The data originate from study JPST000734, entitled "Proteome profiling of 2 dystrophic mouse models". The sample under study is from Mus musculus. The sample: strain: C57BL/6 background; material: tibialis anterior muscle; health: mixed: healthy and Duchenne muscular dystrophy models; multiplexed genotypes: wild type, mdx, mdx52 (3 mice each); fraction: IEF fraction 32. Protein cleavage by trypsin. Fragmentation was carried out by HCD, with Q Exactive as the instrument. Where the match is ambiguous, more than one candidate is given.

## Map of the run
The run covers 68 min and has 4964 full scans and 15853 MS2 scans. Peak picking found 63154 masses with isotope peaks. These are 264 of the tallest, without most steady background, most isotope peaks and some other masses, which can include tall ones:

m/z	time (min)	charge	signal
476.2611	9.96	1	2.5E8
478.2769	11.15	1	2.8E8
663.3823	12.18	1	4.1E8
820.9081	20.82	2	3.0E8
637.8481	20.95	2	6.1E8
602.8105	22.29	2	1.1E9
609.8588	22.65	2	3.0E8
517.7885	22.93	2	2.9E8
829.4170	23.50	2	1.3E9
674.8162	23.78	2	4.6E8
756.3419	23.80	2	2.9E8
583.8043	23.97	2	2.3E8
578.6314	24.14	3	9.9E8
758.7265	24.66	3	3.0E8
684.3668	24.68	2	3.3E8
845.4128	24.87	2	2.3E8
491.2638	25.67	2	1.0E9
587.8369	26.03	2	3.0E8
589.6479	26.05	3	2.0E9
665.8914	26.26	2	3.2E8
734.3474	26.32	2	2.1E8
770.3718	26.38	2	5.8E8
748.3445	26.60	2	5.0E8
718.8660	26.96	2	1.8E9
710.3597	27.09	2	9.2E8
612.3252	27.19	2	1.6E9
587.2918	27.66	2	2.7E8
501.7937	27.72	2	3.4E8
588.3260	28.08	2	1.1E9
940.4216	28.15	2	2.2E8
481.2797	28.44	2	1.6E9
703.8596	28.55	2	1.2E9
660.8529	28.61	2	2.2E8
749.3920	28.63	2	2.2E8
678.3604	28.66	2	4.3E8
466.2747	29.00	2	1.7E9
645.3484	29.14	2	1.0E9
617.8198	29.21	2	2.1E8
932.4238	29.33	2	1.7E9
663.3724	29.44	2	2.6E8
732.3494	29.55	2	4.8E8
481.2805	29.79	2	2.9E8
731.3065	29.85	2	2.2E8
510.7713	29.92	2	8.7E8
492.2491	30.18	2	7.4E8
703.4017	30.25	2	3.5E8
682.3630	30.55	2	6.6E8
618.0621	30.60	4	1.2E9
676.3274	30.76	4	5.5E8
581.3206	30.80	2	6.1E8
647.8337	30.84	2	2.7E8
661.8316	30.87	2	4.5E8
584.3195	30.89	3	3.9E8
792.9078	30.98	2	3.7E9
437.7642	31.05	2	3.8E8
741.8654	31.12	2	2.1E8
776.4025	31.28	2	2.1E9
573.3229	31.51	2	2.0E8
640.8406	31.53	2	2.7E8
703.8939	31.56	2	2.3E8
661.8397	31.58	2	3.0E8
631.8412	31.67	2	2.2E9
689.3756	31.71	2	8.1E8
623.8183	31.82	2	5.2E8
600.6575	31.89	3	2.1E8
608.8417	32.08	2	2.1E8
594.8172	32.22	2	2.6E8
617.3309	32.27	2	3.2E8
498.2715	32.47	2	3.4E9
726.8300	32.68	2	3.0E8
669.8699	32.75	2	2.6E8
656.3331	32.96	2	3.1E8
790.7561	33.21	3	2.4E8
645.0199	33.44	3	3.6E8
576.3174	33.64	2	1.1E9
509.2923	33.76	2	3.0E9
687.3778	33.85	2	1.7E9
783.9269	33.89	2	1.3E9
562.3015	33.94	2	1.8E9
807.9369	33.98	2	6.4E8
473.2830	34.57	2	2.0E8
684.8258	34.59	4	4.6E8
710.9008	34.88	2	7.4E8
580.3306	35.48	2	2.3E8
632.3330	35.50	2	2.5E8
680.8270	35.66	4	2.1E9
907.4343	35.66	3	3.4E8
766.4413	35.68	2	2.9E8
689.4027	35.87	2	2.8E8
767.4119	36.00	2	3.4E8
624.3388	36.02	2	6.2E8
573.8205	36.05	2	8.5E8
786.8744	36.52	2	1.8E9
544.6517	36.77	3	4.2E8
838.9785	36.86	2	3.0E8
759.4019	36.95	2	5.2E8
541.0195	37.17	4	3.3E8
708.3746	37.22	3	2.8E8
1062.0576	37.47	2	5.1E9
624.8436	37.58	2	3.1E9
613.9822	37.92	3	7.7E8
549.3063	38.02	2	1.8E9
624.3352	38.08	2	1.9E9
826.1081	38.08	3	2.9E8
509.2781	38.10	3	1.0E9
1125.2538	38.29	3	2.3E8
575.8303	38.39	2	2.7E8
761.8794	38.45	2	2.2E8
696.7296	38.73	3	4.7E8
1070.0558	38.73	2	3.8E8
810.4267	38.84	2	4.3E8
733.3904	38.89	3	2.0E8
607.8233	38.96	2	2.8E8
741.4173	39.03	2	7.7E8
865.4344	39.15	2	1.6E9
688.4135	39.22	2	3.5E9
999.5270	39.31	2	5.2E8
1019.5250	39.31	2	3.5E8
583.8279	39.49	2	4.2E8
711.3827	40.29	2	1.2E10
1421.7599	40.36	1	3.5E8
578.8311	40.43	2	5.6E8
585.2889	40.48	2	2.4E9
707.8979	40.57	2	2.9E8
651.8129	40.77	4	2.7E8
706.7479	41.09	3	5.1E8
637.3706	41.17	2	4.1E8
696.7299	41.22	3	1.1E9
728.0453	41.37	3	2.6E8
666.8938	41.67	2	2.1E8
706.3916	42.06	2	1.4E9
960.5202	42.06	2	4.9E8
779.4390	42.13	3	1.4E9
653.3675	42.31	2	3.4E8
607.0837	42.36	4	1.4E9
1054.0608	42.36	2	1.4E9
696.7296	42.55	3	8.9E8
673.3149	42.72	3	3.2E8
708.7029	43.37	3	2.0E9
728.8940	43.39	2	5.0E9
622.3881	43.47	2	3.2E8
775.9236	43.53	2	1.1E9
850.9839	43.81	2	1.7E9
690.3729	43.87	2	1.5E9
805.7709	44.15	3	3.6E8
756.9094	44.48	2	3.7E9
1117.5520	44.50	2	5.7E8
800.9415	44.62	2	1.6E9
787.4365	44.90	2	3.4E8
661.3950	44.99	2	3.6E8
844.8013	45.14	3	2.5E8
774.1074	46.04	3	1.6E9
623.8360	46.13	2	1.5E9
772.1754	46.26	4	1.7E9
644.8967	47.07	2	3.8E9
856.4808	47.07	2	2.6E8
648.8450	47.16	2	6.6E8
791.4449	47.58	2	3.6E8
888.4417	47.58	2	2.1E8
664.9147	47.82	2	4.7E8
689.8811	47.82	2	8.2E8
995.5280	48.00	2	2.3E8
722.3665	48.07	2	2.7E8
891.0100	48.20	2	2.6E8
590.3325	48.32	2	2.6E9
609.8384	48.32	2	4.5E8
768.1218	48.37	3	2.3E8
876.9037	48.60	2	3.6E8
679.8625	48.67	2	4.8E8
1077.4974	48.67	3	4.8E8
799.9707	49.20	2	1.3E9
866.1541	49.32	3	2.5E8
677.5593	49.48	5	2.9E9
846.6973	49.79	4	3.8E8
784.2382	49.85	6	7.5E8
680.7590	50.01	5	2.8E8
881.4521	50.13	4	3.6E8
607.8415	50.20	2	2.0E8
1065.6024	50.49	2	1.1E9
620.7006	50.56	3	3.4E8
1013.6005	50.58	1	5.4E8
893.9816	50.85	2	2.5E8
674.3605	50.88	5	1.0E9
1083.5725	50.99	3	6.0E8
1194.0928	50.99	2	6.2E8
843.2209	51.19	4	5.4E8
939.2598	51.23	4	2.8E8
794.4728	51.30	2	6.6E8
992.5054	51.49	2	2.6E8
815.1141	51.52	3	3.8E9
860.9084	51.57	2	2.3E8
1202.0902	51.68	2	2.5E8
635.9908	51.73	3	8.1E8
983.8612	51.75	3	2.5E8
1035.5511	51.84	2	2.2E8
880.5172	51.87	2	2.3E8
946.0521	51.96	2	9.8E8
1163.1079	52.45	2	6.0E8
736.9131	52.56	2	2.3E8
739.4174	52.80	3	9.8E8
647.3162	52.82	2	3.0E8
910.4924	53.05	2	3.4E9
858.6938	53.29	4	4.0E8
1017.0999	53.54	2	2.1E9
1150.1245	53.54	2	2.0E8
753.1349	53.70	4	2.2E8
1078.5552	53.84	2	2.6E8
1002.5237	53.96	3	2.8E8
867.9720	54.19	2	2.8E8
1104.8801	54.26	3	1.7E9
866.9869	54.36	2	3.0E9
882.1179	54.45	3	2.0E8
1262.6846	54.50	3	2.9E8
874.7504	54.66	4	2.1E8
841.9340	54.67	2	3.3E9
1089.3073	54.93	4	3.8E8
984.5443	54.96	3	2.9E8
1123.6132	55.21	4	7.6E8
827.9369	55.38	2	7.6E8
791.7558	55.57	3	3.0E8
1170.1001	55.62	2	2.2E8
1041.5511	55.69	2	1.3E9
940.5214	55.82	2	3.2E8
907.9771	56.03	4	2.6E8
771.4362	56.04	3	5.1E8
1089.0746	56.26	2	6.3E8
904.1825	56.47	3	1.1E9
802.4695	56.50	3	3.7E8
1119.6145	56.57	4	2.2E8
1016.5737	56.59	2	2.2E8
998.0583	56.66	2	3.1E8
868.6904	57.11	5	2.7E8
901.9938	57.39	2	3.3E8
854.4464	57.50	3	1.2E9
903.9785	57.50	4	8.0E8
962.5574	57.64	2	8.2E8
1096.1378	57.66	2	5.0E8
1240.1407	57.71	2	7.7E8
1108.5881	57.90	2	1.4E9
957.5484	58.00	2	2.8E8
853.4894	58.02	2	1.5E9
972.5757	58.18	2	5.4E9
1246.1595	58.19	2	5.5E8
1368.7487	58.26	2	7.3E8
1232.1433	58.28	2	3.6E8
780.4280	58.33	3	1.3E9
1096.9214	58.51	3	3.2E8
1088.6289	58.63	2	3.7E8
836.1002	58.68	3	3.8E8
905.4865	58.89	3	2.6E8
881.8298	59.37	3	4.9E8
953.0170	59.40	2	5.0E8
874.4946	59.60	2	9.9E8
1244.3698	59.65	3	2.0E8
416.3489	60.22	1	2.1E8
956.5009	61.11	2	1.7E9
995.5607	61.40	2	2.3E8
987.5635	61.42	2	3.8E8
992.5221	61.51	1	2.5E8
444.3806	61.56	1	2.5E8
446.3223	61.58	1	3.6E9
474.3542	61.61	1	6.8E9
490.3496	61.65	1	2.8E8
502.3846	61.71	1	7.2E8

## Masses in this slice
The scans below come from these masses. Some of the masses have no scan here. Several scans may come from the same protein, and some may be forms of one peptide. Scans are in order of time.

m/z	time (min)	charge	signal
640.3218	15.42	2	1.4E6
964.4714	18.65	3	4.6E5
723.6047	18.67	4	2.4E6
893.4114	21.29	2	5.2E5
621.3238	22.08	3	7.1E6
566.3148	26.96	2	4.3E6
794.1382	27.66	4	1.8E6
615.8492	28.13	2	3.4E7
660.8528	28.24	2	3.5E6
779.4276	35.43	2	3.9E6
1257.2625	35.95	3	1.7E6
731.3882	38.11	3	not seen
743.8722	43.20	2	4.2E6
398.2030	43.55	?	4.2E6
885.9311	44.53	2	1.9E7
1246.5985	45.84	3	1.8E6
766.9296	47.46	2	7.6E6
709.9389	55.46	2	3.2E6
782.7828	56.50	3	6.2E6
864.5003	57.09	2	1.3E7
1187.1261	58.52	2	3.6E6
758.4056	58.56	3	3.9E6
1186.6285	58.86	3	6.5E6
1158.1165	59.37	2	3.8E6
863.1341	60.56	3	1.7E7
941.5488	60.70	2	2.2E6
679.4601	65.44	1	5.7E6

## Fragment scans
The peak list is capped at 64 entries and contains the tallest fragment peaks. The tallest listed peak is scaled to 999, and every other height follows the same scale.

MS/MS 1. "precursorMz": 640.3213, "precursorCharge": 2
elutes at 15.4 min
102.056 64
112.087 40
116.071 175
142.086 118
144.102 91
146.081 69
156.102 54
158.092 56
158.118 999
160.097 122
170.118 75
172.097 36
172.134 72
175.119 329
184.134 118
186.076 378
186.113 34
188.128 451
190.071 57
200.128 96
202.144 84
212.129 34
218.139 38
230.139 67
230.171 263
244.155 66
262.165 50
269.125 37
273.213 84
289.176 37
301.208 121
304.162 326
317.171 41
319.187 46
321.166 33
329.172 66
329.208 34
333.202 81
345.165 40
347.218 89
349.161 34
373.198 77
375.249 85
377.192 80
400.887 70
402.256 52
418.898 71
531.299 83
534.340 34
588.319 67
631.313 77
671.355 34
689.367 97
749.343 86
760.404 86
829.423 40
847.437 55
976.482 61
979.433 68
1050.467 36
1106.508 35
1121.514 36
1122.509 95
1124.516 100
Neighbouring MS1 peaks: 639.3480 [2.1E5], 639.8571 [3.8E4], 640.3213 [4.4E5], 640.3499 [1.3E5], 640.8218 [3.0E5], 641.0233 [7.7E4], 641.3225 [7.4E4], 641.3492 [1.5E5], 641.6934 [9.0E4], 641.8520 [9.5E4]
Proposed peptide: (+229.16)-ATEGTASEER
Confidence in the match: confident, 99%
Protein: CapZ-interacting protein (Rcsd1, Q3UZA1)
Annotation: 175.119 y1; 304.162 y2; 230.171 cleaved tag; 301.208 b1; 689.367 b5; 749.343 y7; 760.404 b6; 273.213 a1; 531.299 b3; 631.313 parent-H2O++; 979.433 y9; 588.319 b4; 102.056 imm(E); 976.482 b8; 158.092 y1-NH3; 847.437 b7; 402.256 b2; 112.087 imm(R-NH3); 829.423 b7-H2O; 671.355 b5-H2O

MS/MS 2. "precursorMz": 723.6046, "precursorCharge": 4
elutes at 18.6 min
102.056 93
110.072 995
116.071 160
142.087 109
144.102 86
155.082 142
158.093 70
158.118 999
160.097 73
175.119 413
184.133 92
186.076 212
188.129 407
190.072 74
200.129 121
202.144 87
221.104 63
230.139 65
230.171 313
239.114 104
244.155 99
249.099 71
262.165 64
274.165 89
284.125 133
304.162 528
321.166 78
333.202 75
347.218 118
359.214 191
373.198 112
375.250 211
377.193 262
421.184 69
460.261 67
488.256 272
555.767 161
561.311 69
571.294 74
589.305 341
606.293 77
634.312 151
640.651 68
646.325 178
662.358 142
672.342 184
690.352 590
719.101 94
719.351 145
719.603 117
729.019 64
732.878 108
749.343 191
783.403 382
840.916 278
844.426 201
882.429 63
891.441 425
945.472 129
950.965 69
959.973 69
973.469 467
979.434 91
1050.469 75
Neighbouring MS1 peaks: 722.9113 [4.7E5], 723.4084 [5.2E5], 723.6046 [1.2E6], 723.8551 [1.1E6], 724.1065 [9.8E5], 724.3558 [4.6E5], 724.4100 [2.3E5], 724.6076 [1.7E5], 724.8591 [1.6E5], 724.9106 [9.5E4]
Against scan 1, this peptide measures about 1611.76 Da heavier. Recurring here: scan 1's y1, y2, y7 and y9.
Proposed peptide: (+229.16)-EETTPGEHTDTGK(+229.16)ATEGTASEER
Confidence in the match: confident, 99%
Protein: CapZ-interacting protein (Rcsd1, Q3UZA1)
Annotation: 110.072 imm(H); 690.352 b4; 304.162 y2; 973.469 b7; 891.441 y15++; 175.119 y1; 783.403 y13++; 589.305 b3; 230.171 cleaved tag; 840.916 y14++; 488.256 b2; 844.426 b6; 359.214 b1; 749.343 y7; 672.342 b4-H2O; 555.767 b8++; 719.351 parent-NH3++++; 662.358 a4; 155.082 internal PG; 284.125 internal PGE; 945.472 a7; 719.603 parent-NH3++++ 13C; 732.878 y12++; 239.114 internal HT; 719.101 parent-H2O++++; 102.056 imm(E); 979.434 y9; 606.293 b9++; 1050.469 y10; 571.294 b3-H2O; 158.093 y1-NH3; 959.973 y16++; 561.311 a3; 421.184 internal PGEH; 950.965 y16-H2O++; 460.261 a2; 882.429 y15-H2O++; 221.104 internal HT-H2O

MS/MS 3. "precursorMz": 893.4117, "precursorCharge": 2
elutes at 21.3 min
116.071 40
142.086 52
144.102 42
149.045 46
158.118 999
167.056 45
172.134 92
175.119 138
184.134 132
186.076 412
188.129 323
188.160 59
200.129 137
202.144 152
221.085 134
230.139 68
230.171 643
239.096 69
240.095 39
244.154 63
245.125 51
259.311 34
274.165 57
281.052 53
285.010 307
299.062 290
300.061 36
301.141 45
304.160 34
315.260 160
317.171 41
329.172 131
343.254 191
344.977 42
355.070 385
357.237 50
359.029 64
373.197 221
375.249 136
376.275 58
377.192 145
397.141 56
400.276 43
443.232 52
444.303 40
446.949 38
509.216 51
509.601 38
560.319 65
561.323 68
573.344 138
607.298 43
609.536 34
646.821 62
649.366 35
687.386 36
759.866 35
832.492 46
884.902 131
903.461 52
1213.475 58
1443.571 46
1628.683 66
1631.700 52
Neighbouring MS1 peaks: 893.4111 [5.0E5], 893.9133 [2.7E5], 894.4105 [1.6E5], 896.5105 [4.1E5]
Proposed peptide: (+229.16)-LTENSEESSASC(+57.02)SR
Confidence in the match: fairly confident, 90%
Protein: CWF19-like protein 2 (Cwf19l2, Q8BG79)
Annotation: 230.171 cleaved tag; 343.254 b1; 315.260 a1; 175.119 y1; 573.344 b3; 884.902 parent-NH3++; 1213.475 y11; 903.461 b6; 245.125 y2-NH3; 509.216 y4; 1443.571 y13; 444.303 b2; 687.386 b4

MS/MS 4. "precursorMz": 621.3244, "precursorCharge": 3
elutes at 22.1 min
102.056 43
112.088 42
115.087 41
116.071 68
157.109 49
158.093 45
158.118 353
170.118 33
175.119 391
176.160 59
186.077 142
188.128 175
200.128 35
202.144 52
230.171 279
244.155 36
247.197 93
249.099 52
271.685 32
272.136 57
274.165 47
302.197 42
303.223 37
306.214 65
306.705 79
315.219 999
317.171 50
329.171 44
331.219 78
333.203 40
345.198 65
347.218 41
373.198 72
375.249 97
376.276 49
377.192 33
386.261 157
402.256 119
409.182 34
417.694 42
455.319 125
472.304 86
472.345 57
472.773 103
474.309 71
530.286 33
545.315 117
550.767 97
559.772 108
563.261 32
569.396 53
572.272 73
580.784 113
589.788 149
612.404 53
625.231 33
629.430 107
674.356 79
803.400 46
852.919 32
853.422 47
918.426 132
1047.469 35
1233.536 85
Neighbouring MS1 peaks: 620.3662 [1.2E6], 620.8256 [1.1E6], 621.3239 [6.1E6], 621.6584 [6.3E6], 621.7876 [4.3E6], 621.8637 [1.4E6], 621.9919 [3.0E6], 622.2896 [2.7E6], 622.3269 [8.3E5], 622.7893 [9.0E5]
Proposed peptide: (+229.16)-TAE(+14.02)EEDEADPK(+229.16)R
Confidence in the match: fairly confident, 85%
Protein: Parathymosin (Ptms, Q9D0J8)
Annotation: 315.219 y3++; 175.119 y1; 230.171 cleaved tag; 918.426 b6; 455.319 internal PK(+229.16); 402.256 b2; 545.315 b3; 629.430 y3; 472.773 y6++; 1233.536 b9; 306.705 y3-NH3++; 674.356 b4; 331.219 b1; 612.404 y3-NH3; 157.109 y1-H2O; 803.400 b5; 158.093 y1-NH3; 102.056 imm(E); 112.088 imm(R-NH3); 303.223 a1; 1047.469 b7; 530.286 y7++

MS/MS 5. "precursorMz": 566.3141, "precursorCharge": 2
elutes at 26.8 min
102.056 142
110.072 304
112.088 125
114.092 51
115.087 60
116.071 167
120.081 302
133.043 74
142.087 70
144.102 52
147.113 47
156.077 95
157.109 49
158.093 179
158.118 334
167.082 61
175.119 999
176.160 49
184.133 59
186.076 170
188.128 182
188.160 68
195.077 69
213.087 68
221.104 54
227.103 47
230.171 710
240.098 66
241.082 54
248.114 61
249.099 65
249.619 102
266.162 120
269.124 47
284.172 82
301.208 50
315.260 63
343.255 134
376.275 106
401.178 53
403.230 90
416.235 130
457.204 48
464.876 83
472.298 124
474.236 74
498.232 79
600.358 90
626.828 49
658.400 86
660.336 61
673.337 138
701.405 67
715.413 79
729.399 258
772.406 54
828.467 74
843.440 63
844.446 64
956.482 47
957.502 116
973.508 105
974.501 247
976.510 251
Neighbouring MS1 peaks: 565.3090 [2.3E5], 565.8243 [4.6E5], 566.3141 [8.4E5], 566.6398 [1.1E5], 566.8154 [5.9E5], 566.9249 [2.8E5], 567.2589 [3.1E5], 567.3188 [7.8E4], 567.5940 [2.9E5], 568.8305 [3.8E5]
Proposed peptide: (+229.16)-LEQEVER
Confidence in the match: fairly confident, 95%
Protein: Rootletin (Crocc, Q8CJ40) (or a close relative)
Annotation: 175.119 y1; 230.171 cleaved tag; 729.399 b4; 158.093 y1-NH3; 102.056 imm(E); 343.255 b1; 112.088 imm(R-NH3); 472.298 b2; 957.502 b6; 403.230 y3; 600.358 b3; 828.467 b5; 701.405 a4; 315.260 a1; 660.336 y5; 157.109 y1-H2O

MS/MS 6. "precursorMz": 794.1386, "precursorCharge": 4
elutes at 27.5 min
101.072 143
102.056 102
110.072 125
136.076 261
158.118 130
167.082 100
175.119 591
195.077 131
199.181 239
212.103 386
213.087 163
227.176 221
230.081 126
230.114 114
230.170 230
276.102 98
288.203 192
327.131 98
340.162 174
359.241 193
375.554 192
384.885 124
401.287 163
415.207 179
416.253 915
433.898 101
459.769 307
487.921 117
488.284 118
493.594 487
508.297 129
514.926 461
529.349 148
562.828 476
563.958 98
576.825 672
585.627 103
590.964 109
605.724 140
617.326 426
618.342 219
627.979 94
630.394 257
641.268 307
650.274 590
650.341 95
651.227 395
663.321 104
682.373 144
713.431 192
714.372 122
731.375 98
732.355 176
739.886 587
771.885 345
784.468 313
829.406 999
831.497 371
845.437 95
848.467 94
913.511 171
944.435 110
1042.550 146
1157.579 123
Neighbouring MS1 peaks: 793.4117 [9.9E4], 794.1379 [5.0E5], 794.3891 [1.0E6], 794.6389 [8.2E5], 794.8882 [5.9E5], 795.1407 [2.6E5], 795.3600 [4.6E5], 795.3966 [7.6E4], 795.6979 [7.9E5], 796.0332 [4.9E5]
Proposed peptide: (+229.16)-EK(+229.16)DSPHM(+15.99)QDPNQADEEAM(+15.99)TQIIR
Confidence in the match: confident, 99%
Protein: Nuclear transcription factor Y subunit alpha (Nfya, P23708)
Annotation: 416.253 b3++; 576.825 b6++; 175.119 y1; 514.926 b9+++; 831.497 b3; 771.885 b9++; 784.468 y7-CH4SO; 459.769 b4++; 630.394 y5; 230.170 cleaved tag; 288.203 y2; 713.431 y6-CH4SO; 340.162 internal PNQ; 913.511 y8-CH4SO; 401.287 y3; 529.349 y4; 1042.550 y9-CH4SO; 101.072 imm(Q); 508.297 b5++; 110.072 imm(H); 384.885 b6+++; 1157.579 y10-CH4SO; 714.372 b8++; 102.056 imm(E); 433.898 b7+++; 327.131 internal DPN; 650.341 b7++; 627.979 b12+++; 848.467 y7

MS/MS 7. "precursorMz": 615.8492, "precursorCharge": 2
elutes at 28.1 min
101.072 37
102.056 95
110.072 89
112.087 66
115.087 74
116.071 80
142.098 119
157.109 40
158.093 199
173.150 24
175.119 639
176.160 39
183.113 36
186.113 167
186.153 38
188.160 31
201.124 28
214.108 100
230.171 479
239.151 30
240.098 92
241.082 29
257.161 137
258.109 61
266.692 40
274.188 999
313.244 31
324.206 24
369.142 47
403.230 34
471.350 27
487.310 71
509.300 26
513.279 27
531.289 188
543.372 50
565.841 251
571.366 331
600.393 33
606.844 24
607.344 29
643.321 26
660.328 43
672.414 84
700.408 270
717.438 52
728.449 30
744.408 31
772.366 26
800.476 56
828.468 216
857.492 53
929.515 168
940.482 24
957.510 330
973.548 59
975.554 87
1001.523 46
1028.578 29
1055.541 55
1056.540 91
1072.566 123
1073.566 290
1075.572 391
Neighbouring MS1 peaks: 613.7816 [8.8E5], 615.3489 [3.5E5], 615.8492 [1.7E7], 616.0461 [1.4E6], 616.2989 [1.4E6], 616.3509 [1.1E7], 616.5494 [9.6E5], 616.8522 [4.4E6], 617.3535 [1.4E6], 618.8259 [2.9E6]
Proposed peptide: (+229.16)-LK(+100.02)EQEVR
Confidence in the match: fairly confident, 90%
Protein: NADH dehydrogenase [ubiquinone] 1 beta subcomplex subunit 5, mitochondrial (Ndufb5, Q9CQH3)
Annotation: 274.188 y2; 175.119 y1; 230.171 cleaved tag; 571.366 b2; 957.510 b5; 700.408 b3; 828.468 b4; 158.093 y1-NH3; 531.289 y4; 929.515 a5; 257.161 y2-NH3; 102.056 imm(E); 240.098 internal EQ-H2O; 672.414 a3; 112.087 imm(R-NH3); 258.109 internal EQ; 800.476 a4; 543.372 a2; 660.328 y5; 157.109 y1-H2O; 101.072 imm(Q); 403.230 y3; 607.344 parent-H2O++ 13C; 513.279 y4-H2O; 606.844 parent-H2O++; 940.482 b5-NH3

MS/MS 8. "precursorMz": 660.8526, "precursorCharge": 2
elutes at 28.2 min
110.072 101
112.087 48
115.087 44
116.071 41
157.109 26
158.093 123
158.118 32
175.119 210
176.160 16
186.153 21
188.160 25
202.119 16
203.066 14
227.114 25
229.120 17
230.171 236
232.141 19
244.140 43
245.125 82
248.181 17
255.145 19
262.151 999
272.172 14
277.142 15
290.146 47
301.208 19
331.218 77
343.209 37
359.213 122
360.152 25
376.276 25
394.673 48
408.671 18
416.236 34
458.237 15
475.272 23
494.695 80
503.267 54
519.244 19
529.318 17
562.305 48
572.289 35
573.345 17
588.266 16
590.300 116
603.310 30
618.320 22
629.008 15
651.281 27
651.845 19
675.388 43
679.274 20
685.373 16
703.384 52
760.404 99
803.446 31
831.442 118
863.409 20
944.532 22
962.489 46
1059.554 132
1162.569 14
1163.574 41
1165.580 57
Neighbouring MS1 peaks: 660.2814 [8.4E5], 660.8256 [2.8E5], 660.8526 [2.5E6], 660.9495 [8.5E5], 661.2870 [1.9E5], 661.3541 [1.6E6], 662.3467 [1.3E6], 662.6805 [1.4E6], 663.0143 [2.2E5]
Proposed peptide: (+229.16)-EGSSIGAIDSR
Confidence in the match: confident, 99%
Protein: Citrate synthase, mitochondrial (Cs, Q9CZU6)
Annotation: 262.151 y2; 230.171 cleaved tag; 175.119 y1; 1059.554 b9; 158.093 y1-NH3; 359.213 b1; 831.442 b7; 590.300 b4; 760.404 b6; 245.125 y2-NH3; 331.218 a1; 503.267 b3; 703.384 b5; 112.087 imm(R-NH3); 562.305 a4; 962.489 y10; 675.388 a5; 244.140 y2-H2O; 572.289 b4-H2O; 416.236 b2; 803.446 a7; 157.109 y1-H2O; 360.152 y3-NH3; 475.272 a3; 944.532 b8; 618.320 y6; 651.845 parent-H2O++; 229.120 internal ID; 685.373 b5-H2O; 203.066 internal DS

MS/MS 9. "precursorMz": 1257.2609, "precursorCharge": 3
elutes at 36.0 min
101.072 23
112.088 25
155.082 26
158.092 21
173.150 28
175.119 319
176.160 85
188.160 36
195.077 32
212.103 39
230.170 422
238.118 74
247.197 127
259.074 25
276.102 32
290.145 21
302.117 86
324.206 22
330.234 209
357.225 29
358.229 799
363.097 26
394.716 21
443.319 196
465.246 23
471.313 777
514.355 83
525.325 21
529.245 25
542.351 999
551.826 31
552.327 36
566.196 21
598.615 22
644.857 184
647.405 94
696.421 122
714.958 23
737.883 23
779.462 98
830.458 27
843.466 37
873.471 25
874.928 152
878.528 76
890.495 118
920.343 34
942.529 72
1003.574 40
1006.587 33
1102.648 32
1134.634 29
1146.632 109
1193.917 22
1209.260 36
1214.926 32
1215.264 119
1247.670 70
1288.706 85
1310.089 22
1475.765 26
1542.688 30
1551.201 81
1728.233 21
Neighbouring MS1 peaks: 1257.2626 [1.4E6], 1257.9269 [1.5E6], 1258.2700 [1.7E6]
Proposed peptide: (+229.16)-QLAPGM(+15.99)VQQM(+15.99)QSVC(+57.02)SDC(+57.02)NGEGEVINEK(+229.16)DR
Confidence in the match: confident, 99%
Protein: DnaJ homolog subfamily A member 2 (Dnaja2, Q9QYJ0)
Annotation: 542.351 b3; 358.229 b1; 471.313 b2; 230.170 cleaved tag; 175.119 y1; 330.234 a1; 443.319 a2; 644.857 y9++; 874.928 y13++; 696.421 b5; 890.495 y5; 779.462 b6-CH4SO; 647.405 y3; 302.117 internal PGM(+15.99); 1288.706 y9; 514.355 a3; 878.528 b7-CH4SO; 942.529 b7; 1003.574 y6; 843.466 b6; 552.327 y7++ 13C; 1006.587 b8-CH4SO; 276.102 internal QM(+15.99); 1102.648 y7; 551.826 y7++; 363.097 internal C(+57.02)SD; 155.082 internal PG; 529.245 internal PGM(+15.99)VQ; 112.088 imm(R-NH3); 873.471 y5-NH3; 737.883 y11++; 101.072 imm(Q); 324.206 y3++; 158.092 y1-NH3; 525.325 b3-NH3; 290.145 y2

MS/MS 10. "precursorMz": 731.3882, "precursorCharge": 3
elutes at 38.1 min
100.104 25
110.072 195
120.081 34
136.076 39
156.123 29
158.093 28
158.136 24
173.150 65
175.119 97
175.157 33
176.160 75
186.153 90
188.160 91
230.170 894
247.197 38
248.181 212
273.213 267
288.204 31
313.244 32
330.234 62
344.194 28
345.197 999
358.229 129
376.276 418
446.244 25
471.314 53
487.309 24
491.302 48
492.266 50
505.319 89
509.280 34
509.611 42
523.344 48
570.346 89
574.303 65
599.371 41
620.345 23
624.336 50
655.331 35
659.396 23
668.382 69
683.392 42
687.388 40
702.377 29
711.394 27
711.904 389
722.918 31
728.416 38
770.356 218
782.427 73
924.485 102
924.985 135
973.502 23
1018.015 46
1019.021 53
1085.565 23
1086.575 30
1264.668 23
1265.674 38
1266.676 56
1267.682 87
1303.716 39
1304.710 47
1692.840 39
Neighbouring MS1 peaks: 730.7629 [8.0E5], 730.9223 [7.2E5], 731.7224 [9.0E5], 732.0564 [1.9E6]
Proposed peptide: (+229.16)-N(+0.98)FYDGPEK(+229.16)NYEK(+229.16)
Confidence in the match: confident, 99%
Protein: NADH dehydrogenase [ubiquinone] 1 beta subcomplex subunit 5, mitochondrial (Ndufb5, Q9CQH3)
Annotation: 345.197 b1; 230.170 cleaved tag; 376.276 y1; 711.904 y8++; 770.356 b4; 924.985 y11++ 13C; 924.485 y11++; 570.346 y5++; 505.319 y2; 782.427 y4; 668.382 y3; 492.266 b2; 683.392 y7++; 136.076 imm(Y); 655.331 b3; 120.081 imm(F); 487.309 y2-H2O

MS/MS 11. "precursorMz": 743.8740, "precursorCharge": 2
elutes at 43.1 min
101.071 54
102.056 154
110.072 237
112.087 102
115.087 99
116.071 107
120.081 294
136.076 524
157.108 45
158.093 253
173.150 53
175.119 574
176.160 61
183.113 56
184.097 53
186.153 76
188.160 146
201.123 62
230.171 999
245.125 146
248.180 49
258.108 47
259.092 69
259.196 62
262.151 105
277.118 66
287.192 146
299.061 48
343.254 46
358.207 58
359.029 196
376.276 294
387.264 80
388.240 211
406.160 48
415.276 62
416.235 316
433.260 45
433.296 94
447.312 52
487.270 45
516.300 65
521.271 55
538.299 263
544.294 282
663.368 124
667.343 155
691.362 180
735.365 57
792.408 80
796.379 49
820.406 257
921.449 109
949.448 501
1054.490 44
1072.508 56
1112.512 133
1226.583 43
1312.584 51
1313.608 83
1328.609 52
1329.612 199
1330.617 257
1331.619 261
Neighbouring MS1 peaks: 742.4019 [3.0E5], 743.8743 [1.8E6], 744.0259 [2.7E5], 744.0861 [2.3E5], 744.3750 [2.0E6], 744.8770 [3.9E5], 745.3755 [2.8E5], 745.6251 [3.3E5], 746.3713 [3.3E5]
Proposed peptide: (+229.16)-GEQFEEYLSR
Confidence in the match: confident, 99%
Protein: Kelch domain-containing protein 4 (Klhdc4, Q921I2)
Annotation: 230.171 cleaved tag; 175.119 y1; 136.076 imm(Y); 949.448 b6; 416.235 b2; 120.081 imm(F); 544.294 b3; 538.299 y4; 820.406 b5; 158.093 y1-NH3; 388.240 a2; 691.362 b4; 667.343 y5; 102.056 imm(E); 245.125 y2-NH3; 287.192 b1; 1112.512 b7; 663.368 a4; 921.449 a6; 262.151 y2; 112.087 imm(R-NH3); 792.408 a5; 259.092 internal EE; 277.118 internal FE; 516.300 a3; 201.123 internal LS; 259.196 a1; 358.207 y3-NH3; 735.365 parent-NH3++; 183.113 internal LS-H2O; 521.271 y4-NH3; 101.071 imm(Q); 796.379 y6; 406.160 internal FEE; 258.108 internal EQ; 157.108 y1-H2O; 1054.490 y8-NH3

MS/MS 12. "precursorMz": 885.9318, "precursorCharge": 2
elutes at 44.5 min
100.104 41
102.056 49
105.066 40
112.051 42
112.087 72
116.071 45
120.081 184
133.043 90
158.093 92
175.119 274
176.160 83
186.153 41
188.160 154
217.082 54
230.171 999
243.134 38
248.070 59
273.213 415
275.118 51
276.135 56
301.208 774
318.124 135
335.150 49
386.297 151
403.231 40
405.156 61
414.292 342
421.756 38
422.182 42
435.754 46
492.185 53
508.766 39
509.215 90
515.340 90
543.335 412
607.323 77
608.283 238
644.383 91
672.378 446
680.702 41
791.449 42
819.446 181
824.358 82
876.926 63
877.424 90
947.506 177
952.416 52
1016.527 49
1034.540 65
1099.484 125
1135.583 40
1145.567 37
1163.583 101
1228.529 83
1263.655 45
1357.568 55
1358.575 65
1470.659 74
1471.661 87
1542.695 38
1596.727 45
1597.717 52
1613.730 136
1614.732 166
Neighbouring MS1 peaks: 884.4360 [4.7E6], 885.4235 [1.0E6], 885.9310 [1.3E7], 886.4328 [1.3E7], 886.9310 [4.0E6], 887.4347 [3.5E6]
Proposed peptide: (+229.16)-ALEEFQSEVSSC(+57.02)R
Confidence in the match: confident, 99%
Protein: Complement component C8 beta chain (C8b, Q8BH35)
Annotation: 230.171 cleaved tag; 301.208 b1; 672.378 b4; 273.213 a1; 543.335 b3; 414.292 b2; 175.119 y1; 608.283 y5; 120.081 imm(F); 819.446 b5; 947.506 b6; 386.297 a2; 318.124 y2-NH3; 1099.484 y9; 1163.583 b8; 158.093 y1-NH3; 644.383 a4; 515.340 a3; 133.043 imm(C(cam)); 509.215 y4; 877.424 parent-NH3++; 1471.661 y12 13C; 1228.529 y10; 824.358 y7; 1470.659 y12; 112.087 imm(R-NH3); 1358.575 y11 13C; 1034.540 b7; 876.926 parent-H2O++; 405.156 y3-NH3; 248.070 internal SC(+57.02); 276.135 internal FQ; 1357.568 y11; 217.082 internal SE; 492.185 y4-NH3; 952.416 y8; 335.150 y2; 102.056 imm(E); 1016.527 b7-H2O; 422.182 y3; 791.449 a5; 1135.583 a8; 243.134 internal LE; 1145.567 b8-H2O

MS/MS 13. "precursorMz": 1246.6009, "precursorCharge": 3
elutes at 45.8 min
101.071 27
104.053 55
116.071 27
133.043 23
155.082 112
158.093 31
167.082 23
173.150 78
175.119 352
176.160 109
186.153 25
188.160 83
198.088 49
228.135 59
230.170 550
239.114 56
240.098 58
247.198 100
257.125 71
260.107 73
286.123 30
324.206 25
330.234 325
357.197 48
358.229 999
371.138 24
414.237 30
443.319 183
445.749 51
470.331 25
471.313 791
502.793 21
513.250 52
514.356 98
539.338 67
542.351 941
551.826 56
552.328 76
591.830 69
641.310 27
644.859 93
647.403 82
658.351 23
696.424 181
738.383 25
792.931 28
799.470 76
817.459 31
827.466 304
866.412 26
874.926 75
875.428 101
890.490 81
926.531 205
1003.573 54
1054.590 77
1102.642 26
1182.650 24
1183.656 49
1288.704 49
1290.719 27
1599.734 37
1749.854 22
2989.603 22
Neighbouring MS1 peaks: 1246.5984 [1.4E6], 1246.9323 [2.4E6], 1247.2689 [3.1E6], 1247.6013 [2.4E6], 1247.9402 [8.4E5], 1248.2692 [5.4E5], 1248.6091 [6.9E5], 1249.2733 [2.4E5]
Compared with scan 9, this peptide measures about 31.98 Da lighter. The peaks in common include scan 9's y3++, y5, y6, y7, y7++, y9, y9++ and y13++.
Proposed peptide: (+229.16)-QLAPGMVQQMQSVC(+57.02)SDC(+57.02)NGEGEVINEK(+229.16)DR
Confidence in the match: confident, 99%
Protein: DnaJ homolog subfamily A member 2 (Dnaja2, Q9QYJ0)
Annotation: 358.229 b1; 542.351 b3; 471.313 b2; 230.170 cleaved tag; 175.119 y1; 330.234 a1; 827.466 b6; 926.531 b7; 443.319 a2; 696.424 b5; 155.082 internal PG; 875.428 y13++ 13C; 514.356 a3; 644.859 y9++; 647.403 y3; 890.490 y5; 1054.590 b8; 552.328 y7++ 13C; 799.470 a6; 874.926 y13++; 260.107 internal QM; 257.125 internal QQ; 228.135 internal VQ; 551.826 y7++; 104.053 imm(M); 1003.573 y6; 513.250 internal PGMVQ; 445.749 y5++; 1288.704 y9; 158.093 y1-NH3; 286.123 internal PGM; 641.310 internal PGMVQQ; 101.071 imm(Q); 1102.642 y7; 866.412 y13-NH3++; 324.206 y3++; 1182.650 b9; 133.043 imm(C(cam))

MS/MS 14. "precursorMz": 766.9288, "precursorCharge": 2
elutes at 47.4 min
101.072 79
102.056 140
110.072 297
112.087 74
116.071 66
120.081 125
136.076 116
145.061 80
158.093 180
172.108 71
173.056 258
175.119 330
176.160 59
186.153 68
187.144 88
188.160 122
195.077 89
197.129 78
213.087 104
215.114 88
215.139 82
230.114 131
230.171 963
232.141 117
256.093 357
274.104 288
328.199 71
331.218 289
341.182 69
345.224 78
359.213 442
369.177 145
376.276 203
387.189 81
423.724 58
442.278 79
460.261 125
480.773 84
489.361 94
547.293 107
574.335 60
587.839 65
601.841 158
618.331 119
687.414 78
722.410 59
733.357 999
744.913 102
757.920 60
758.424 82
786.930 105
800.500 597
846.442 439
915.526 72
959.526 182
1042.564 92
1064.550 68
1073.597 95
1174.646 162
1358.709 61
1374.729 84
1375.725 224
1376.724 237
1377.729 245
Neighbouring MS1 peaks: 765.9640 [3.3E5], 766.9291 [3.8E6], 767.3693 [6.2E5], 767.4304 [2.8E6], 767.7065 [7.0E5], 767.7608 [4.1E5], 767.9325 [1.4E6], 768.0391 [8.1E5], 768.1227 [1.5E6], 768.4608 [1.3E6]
Proposed peptide: (+229.16)-ETSADILTQIGR
Confidence in the match: confident, 99%
Protein: Voltage-gated monoatomic cation channel TMEM109 (Tmem109, Q3UBX0)
Annotation: 733.357 b5; 230.171 cleaved tag; 800.500 y7; 359.213 b1; 846.442 b6; 256.093 internal SAD-H2O; 175.119 y1; 331.218 a1; 274.104 internal SAD; 959.526 b7; 158.093 y1-NH3; 1174.646 y11; 102.056 imm(E); 230.114 internal TQ; 460.261 b2; 618.331 b4; 232.141 y2; 547.293 b3; 1073.597 y10; 1042.564 b8-H2O; 187.144 internal LT-CO; 215.114 y2-NH3; 215.139 internal LT; 758.424 parent-H2O++ 13C; 387.189 internal SADI; 101.072 imm(Q); 197.129 internal LT-H2O; 687.414 y6; 345.224 y3; 112.087 imm(R-NH3); 915.526 y8; 328.199 y3-NH3; 757.920 parent-H2O++; 574.335 y5

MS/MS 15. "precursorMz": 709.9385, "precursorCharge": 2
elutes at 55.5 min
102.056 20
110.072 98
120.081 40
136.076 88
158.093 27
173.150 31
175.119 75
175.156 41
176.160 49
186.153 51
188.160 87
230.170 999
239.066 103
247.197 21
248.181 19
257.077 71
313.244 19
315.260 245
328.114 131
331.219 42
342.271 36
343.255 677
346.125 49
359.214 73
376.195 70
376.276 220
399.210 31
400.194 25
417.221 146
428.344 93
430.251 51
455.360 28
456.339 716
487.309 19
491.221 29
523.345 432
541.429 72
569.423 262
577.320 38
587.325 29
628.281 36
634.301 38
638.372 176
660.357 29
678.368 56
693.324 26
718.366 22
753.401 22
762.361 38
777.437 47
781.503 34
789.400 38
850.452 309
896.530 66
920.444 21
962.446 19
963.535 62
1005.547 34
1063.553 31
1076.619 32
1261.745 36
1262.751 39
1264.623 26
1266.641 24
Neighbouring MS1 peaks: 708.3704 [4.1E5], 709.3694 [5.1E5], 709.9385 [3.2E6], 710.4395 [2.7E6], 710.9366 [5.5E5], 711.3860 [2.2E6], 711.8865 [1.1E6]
Proposed peptide: (+229.16)-LLLPDDFK(+229.16)
Confidence in the match: tentative, 50%
Also possible: (+229.16)-LLIPDDFK(+229.16), tentative, 50%
The sequence fits with Ile and with Leu.
Protein: BTB/POZ domain-containing protein KCTD15 (Kctd15, Q8K0E1) (or a close relative)
Annotation (top candidate): 230.170 cleaved tag; 456.339 b2; 343.255 b1; 523.345 y2; 850.452 y5; 569.423 b3; 315.260 a1; 376.276 y1; 638.372 y3; 328.114 internal PDD; 428.344 a2; 541.429 a3; 896.530 b6; 963.535 y6; 120.081 imm(F); 781.503 b5; 1076.619 y7; 753.401 y4

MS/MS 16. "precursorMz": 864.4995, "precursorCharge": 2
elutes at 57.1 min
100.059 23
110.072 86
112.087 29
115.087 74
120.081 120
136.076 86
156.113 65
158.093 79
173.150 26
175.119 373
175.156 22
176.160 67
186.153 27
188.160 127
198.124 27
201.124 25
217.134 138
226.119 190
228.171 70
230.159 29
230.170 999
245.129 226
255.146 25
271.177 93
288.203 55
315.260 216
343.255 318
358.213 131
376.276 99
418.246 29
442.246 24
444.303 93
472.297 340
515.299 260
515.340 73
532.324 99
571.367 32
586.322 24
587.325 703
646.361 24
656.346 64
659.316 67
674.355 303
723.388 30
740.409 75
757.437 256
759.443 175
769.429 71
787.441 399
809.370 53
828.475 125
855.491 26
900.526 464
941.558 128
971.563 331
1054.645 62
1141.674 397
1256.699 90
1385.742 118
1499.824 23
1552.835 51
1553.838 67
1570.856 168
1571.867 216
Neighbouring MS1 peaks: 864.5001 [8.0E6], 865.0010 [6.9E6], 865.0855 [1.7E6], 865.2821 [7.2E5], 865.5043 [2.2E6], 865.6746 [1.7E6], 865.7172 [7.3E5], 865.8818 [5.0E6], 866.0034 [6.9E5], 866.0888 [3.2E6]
Proposed peptide: (+229.16)-LEDSLLAPQPFLR
Confidence in the match: confident, 99%
Protein: Leucine-rich HEV glycoprotein (Lrg1, Q91XL1)
Annotation: 230.170 cleaved tag; 587.325 b3; 900.526 b6; 787.441 b5; 1141.674 y10; 175.119 y1; 472.297 b2; 971.563 b7; 343.255 b1; 674.355 b4; 515.299 y4-NH3; 757.437 y6; 245.129 internal PF; 315.260 a1; 226.119 internal PQ; 759.443 a5; 217.134 internal PF-CO; 358.213 internal PFL; 941.558 y8; 828.475 y7; 120.081 imm(F); 1385.742 y12; 532.324 y4; 271.177 y2-NH3; 444.303 a2; 1256.699 y11; 158.093 y1-NH3; 740.409 y6-NH3; 769.429 b5-H2O; 656.346 b4-H2O; 1054.645 y9; 288.203 y2; 112.087 imm(R-NH3); 418.246 y3-NH3; 198.124 internal PQ-CO; 855.491 parent-H2O++; 201.124 internal SL; 646.361 a4

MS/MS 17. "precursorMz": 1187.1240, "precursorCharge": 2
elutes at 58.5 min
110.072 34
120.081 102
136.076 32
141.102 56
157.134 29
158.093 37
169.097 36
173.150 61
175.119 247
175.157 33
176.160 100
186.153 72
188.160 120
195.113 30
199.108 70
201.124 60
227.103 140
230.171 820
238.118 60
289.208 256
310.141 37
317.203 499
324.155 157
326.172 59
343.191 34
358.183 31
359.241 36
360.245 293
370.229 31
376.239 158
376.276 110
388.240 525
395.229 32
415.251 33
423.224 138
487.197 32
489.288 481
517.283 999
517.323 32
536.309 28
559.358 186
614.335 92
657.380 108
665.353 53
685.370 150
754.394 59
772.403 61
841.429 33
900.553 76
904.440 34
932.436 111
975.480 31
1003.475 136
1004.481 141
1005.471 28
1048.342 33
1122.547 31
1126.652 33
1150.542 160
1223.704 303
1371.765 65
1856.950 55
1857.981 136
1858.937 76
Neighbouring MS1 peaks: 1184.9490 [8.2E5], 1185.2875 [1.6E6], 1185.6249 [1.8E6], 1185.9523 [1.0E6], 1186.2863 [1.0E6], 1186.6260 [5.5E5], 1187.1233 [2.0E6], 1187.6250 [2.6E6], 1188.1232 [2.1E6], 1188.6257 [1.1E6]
Proposed peptide: (+229.16)-SAEPASC(+57.02)AFPPEVLESLALR
Confidence in the match: confident, 99%
Protein: Protein KTI12 homolog (Kti12, Q9D1R2)
Annotation: 517.283 b3; 230.171 cleaved tag; 388.240 b2; 317.203 b1; 489.288 a3; 1223.704 y11; 360.245 a2; 289.208 a1; 175.119 y1; 559.358 y5; 1150.542 b9; 324.155 internal PPE; 685.370 b5; 1004.481 b8 13C; 227.103 internal EP; 423.224 internal PPEV; 1003.475 b8; 932.436 b7; 657.380 a5; 120.081 imm(F); 614.335 b4; 900.553 y8; 199.108 internal EP-CO; 772.403 b6; 201.124 internal SL; 754.394 b6-H2O; 326.172 internal PEV; 141.102 internal PA-CO; 1856.950 y17; 665.353 internal PPEVLE; 158.093 y1-NH3; 359.241 y3; 169.097 internal PA; 904.440 a7; 1126.652 y10; 487.197 internal PASC(+57.02)A; 1122.547 a9; 370.229 b2-H2O; 975.480 a8; 195.113 internal PP; 536.309 internal PPEVL

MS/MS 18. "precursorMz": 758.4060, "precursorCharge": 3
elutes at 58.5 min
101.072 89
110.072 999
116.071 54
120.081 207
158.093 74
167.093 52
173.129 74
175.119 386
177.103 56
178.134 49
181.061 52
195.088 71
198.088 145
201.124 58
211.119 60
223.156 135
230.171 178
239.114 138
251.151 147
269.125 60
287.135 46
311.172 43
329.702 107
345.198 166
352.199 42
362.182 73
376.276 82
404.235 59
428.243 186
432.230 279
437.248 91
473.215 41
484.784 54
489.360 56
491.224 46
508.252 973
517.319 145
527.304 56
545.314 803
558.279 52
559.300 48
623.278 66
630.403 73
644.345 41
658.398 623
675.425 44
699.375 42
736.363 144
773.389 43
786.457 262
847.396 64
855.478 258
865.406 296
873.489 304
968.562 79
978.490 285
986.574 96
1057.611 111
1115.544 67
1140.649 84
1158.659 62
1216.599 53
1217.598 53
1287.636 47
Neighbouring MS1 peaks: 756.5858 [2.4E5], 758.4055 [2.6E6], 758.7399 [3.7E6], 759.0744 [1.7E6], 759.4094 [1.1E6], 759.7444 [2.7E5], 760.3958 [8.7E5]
Proposed peptide: (+229.16)-DSLIQSLATHLELDGFER
Confidence in the match: confident, 99%
Protein: DNA repair protein RAD50 (Rad50, P70388)
Annotation: 110.072 imm(H); 508.252 y4; 545.314 b3; 658.398 b4; 175.119 y1; 873.489 b6; 865.406 y7; 978.490 y8; 432.230 b2; 786.457 b5; 855.478 b6-H2O; 120.081 imm(F); 230.171 cleaved tag; 345.198 b1; 251.151 internal HL; 517.319 a3; 736.363 y6; 239.114 internal TH; 223.156 internal HL-CO; 1057.611 b8; 986.574 b7; 101.072 imm(Q); 1140.649 b9-H2O; 968.562 b7-H2O; 158.093 y1-NH3; 173.129 internal SL-CO; 630.403 a4; 1115.544 y9; 623.278 y5; 847.396 y7-H2O; 1158.659 b9; 211.119 internal TH-CO; 404.235 a2; 201.124 internal SL; 527.304 b3-H2O; 1217.598 y10 13C; 1216.599 y10; 558.279 y9++; 1287.636 y11; 287.135 y2-NH3; 491.224 y4-NH3; 352.199 internal THL

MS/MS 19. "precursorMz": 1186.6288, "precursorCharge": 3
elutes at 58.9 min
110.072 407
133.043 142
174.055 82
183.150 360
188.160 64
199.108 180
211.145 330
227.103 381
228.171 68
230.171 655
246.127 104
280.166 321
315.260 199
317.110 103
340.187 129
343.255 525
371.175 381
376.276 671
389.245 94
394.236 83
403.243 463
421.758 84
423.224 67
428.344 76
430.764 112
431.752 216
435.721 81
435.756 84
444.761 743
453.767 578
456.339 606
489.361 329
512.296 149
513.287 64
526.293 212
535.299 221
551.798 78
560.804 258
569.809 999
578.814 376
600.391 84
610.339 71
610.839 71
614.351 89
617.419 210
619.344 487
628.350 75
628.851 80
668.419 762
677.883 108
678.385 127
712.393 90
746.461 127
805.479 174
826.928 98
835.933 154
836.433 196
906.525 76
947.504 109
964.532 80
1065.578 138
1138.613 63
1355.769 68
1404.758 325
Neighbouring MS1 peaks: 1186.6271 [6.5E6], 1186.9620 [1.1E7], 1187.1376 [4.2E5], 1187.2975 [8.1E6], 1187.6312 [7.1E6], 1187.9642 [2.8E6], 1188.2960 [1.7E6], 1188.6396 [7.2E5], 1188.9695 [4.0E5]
Proposed peptide: (+229.16)-LLPDHTYSVVSGGDPLC(+57.02)IPELTW(+31.99)EQLK(+229.16)
Confidence in the match: fairly confident, 90%
Protein: Presequence protease, mitochondrial (Pitrm1, Q8K411)
Annotation: 569.809 b8-H2O++; 668.419 b4; 444.761 b6-H2O++; 376.276 y1; 230.171 cleaved tag; 456.339 b2; 453.767 b6++; 343.255 b1; 619.344 b9-H2O++; 403.243 b5++; 110.072 imm(H); 227.103 internal PE; 371.175 internal PLC(+57.02); 578.814 b8++; 183.150 internal LP-CO; 211.145 internal LP; 489.361 y2; 1404.758 y9; 535.299 b7++; 526.293 b7-H2O++; 617.419 y3; 315.260 a1; 836.433 b14++ 13C; 199.108 internal PE-CO; 805.479 b5; 835.933 b14++; 133.043 imm(C(cam)); 1065.578 y6; 340.187 internal IPE; 678.385 b10++ 13C; 746.461 y4; 947.504 y5-NH3; 677.883 b10++; 317.110 internal SGGD; 826.928 b14-H2O++; 712.393 b11-H2O++; 600.391 y3-NH3; 394.236 b5-H2O++; 964.532 y5; 628.851 b9++ 13C; 428.344 a2; 906.525 b6; 628.350 b9++; 1138.613 b8-H2O

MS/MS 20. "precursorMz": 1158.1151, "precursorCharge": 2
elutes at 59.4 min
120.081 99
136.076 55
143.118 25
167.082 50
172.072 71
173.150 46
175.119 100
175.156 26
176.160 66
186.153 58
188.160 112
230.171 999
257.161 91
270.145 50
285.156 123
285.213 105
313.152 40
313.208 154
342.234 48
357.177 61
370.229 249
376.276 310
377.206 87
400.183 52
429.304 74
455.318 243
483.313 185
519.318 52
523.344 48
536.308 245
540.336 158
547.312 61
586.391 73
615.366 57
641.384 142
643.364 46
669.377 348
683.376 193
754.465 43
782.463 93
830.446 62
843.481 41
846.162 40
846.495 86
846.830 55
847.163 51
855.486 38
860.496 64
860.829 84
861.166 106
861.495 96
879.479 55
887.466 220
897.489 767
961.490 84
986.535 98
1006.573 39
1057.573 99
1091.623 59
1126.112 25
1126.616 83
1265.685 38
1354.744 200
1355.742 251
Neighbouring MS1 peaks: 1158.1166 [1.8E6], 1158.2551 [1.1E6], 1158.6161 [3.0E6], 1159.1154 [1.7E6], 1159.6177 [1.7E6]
Proposed peptide: (+229.16)-M(+15.99)GIGELDPSIAVGFFC(+57.02)K(+229.16)
Confidence in the match: confident, 99%
Protein: Cysteine protease ATG4B (Atg4b, Q8BGE6)
Annotation: 230.171 cleaved tag; 897.489 b7-CH4SO; 669.377 b5-CH4SO; 376.276 y1; 1355.742 y10 13C; 370.229 b2-CH4SO; 536.308 y2; 887.466 y5; 1354.744 y10; 683.376 y3; 483.313 b3-CH4SO; 540.336 b4-CH4SO; 120.081 imm(F); 1057.573 y7; 986.535 y6; 782.463 b6-CH4SO; 377.206 b1; 961.490 b7; 830.446 y4; 357.177 internal GIGE; 547.312 b3; 519.318 a3; 1126.112 parent-CH4SO++

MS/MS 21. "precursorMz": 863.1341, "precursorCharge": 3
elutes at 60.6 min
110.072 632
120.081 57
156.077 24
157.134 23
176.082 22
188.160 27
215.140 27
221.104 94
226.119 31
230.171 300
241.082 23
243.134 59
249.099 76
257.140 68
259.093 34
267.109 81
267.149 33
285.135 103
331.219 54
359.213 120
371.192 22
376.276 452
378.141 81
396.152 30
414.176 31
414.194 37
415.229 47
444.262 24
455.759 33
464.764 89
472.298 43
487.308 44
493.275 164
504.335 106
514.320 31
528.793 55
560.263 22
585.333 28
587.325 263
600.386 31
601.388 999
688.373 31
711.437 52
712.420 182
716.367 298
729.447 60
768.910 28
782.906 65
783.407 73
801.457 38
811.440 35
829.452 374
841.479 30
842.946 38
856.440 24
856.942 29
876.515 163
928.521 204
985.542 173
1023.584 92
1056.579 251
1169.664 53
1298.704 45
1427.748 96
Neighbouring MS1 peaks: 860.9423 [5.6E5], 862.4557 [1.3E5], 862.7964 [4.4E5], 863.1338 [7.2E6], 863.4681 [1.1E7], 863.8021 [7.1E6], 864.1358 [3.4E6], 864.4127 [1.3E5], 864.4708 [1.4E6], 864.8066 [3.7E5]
Proposed peptide: (+229.16)-ELDELVGAIEEHFFQPQK(+229.16)
Confidence in the match: confident, 99%
Protein: Phosphopentomutase (Pgm2, Q7TSV4)
Annotation: 601.388 y3; 110.072 imm(H); 376.276 y1; 829.452 b5; 230.171 cleaved tag; 716.367 b4; 587.325 b3; 1056.579 b8; 928.521 b6; 712.420 y4-NH3; 985.542 b7; 876.515 y5; 359.213 b1; 504.335 y2; 285.135 internal HF; 1427.748 b11; 1023.584 y6; 378.141 internal EEH-H2O; 267.109 internal EH; 249.099 internal EH-H2O; 783.407 b12++ 13C; 257.140 internal HF-CO; 782.906 b12++; 729.447 y4; 243.134 internal EL; 120.081 imm(F); 331.219 a1; 1169.664 b9; 711.437 y4-H2O; 1298.704 b10; 487.308 y2-NH3; 472.298 b2; 801.457 a5; 811.440 b5-H2O; 259.093 internal EE; 688.373 a4; 226.119 internal QP; 414.176 internal EHF; 396.152 internal EEH; 856.942 b13++ 13C; 215.140 internal EL-CO; 856.440 b13++; 241.082 internal EE-H2O; 560.263 internal HFFQ; 371.192 internal GAIE

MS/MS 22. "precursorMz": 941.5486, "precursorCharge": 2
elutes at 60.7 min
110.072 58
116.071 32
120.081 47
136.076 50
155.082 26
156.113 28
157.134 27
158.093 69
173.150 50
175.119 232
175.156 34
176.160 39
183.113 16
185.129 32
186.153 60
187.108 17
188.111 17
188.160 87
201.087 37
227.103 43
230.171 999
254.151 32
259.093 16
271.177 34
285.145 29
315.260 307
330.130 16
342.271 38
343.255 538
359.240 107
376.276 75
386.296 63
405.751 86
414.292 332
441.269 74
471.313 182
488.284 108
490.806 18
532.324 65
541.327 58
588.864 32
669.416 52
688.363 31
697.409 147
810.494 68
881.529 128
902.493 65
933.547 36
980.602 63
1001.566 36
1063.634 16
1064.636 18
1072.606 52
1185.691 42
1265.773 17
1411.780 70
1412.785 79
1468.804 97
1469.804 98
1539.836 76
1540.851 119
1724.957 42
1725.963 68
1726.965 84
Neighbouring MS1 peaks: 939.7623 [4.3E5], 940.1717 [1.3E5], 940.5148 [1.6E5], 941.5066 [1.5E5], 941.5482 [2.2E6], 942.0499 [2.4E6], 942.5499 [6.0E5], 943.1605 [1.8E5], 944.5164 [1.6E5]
Proposed peptide: (+229.16)-LAGPELAVTLAEEALR
Confidence in the match: confident, 99%
Protein: tRNA (guanosine(18)-2'-O)-methyltransferase TARBP1 (Tarbp1, E9Q368)
Annotation: 230.171 cleaved tag; 343.255 b1; 414.292 b2; 315.260 a1; 175.119 y1; 471.313 b3; 697.409 b5; 881.529 b7; 1540.851 y15 13C; 488.284 y4; 359.240 y3; 1469.804 y14 13C; 1468.804 y14; 1412.785 y13 13C; 1539.836 y15; 1411.780 y13; 158.093 y1-NH3; 810.494 b6; 902.493 y8; 980.602 b8; 386.296 a2; 1072.606 y10; 669.416 a5; 227.103 internal PE; 1185.691 y11; 201.087 internal AE; 1001.566 y9; 271.177 y2-NH3; 185.129 internal LA; 688.363 y6; 157.134 internal LA-CO; 155.082 internal GP; 1064.636 b9-H2O 13C; 1265.773 b11; 1063.634 b9-H2O; 259.093 internal EE; 330.130 internal AEE

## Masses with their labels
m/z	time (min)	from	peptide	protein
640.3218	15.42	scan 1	(+229.16)-ATEGTASEER	Rcsd1
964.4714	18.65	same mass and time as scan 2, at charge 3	(+229.16)-EETTPGEHTDTGK(+229.16)ATEGTASEER	Rcsd1
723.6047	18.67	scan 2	(+229.16)-EETTPGEHTDTGK(+229.16)ATEGTASEER	Rcsd1
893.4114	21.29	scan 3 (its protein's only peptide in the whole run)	(+229.16)-LTENSEESSASC(+57.02)SR	Cwf19l2 (rests on one peptide)
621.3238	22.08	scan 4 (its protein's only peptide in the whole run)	(+229.16)-TAE(+14.02)EEDEADPK(+229.16)R	Ptms (rests on one peptide)
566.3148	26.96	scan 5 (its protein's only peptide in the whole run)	(+229.16)-LEQEVER	Crocc (or a close relative) (rests on one peptide)
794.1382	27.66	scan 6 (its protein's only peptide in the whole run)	(+229.16)-EK(+229.16)DSPHM(+15.99)QDPNQADEEAM(+15.99)TQIIR	Nfya (rests on one peptide)
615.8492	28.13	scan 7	(+229.16)-LK(+100.02)EQEVR	Ndufb5
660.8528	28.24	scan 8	(+229.16)-EGSSIGAIDSR	Cs
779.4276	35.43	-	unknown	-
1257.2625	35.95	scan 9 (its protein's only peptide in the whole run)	(+229.16)-QLAPGM(+15.99)VQQM(+15.99)QSVC(+57.02)SDC(+57.02)NGEGEVINEK(+229.16)DR	Dnaja2 (rests on one peptide)
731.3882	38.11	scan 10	(+229.16)-N(+0.98)FYDGPEK(+229.16)NYEK(+229.16)	Ndufb5
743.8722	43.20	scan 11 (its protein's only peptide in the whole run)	(+229.16)-GEQFEEYLSR	Klhdc4 (rests on one peptide)
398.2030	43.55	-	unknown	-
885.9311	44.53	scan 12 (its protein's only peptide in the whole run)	(+229.16)-ALEEFQSEVSSC(+57.02)R	C8b (rests on one peptide)
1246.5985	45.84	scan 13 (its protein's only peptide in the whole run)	(+229.16)-QLAPGMVQQMQSVC(+57.02)SDC(+57.02)NGEGEVINEK(+229.16)DR	Dnaja2 (rests on one peptide)
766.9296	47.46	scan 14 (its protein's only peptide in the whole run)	(+229.16)-ETSADILTQIGR	Tmem109 (rests on one peptide)
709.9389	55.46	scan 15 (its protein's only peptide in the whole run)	(+229.16)-LLLPDDFK(+229.16) (I or L uncertain)	Kctd15 (or a close relative) (rests on one peptide)
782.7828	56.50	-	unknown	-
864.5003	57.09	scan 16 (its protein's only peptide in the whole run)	(+229.16)-LEDSLLAPQPFLR	Lrg1 (rests on one peptide)
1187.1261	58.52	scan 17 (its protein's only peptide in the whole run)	(+229.16)-SAEPASC(+57.02)AFPPEVLESLALR	Kti12 (rests on one peptide)
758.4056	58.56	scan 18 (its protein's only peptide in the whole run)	(+229.16)-DSLIQSLATHLELDGFER	Rad50 (rests on one peptide)
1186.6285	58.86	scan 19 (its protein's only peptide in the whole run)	(+229.16)-LLPDHTYSVVSGGDPLC(+57.02)IPELTW(+31.99)EQLK(+229.16)	Pitrm1 (rests on one peptide)
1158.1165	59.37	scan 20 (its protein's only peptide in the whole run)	(+229.16)-M(+15.99)GIGELDPSIAVGFFC(+57.02)K(+229.16)	Atg4b (rests on one peptide)
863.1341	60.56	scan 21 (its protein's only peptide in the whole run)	(+229.16)-ELDELVGAIEEHFFQPQK(+229.16)	Pgm2 (rests on one peptide)
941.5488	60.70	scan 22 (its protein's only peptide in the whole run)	(+229.16)-LAGPELAVTLAEEALR	Tarbp1 (rests on one peptide)
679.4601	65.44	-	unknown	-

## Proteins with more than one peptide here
- Scans 1 and 2: 2 peptides of CapZ-interacting protein (Rcsd1, Q3UZA1). These scans cover residues 300-322 of its 412 residues.
- Scans 7 and 10: 2 peptides of NADH dehydrogenase [ubiquinone] 1 beta subcomplex subunit 5, mitochondrial (Ndufb5, Q9CQH3). These scans cover residues 124-135 and 151-157 of its 189 residues.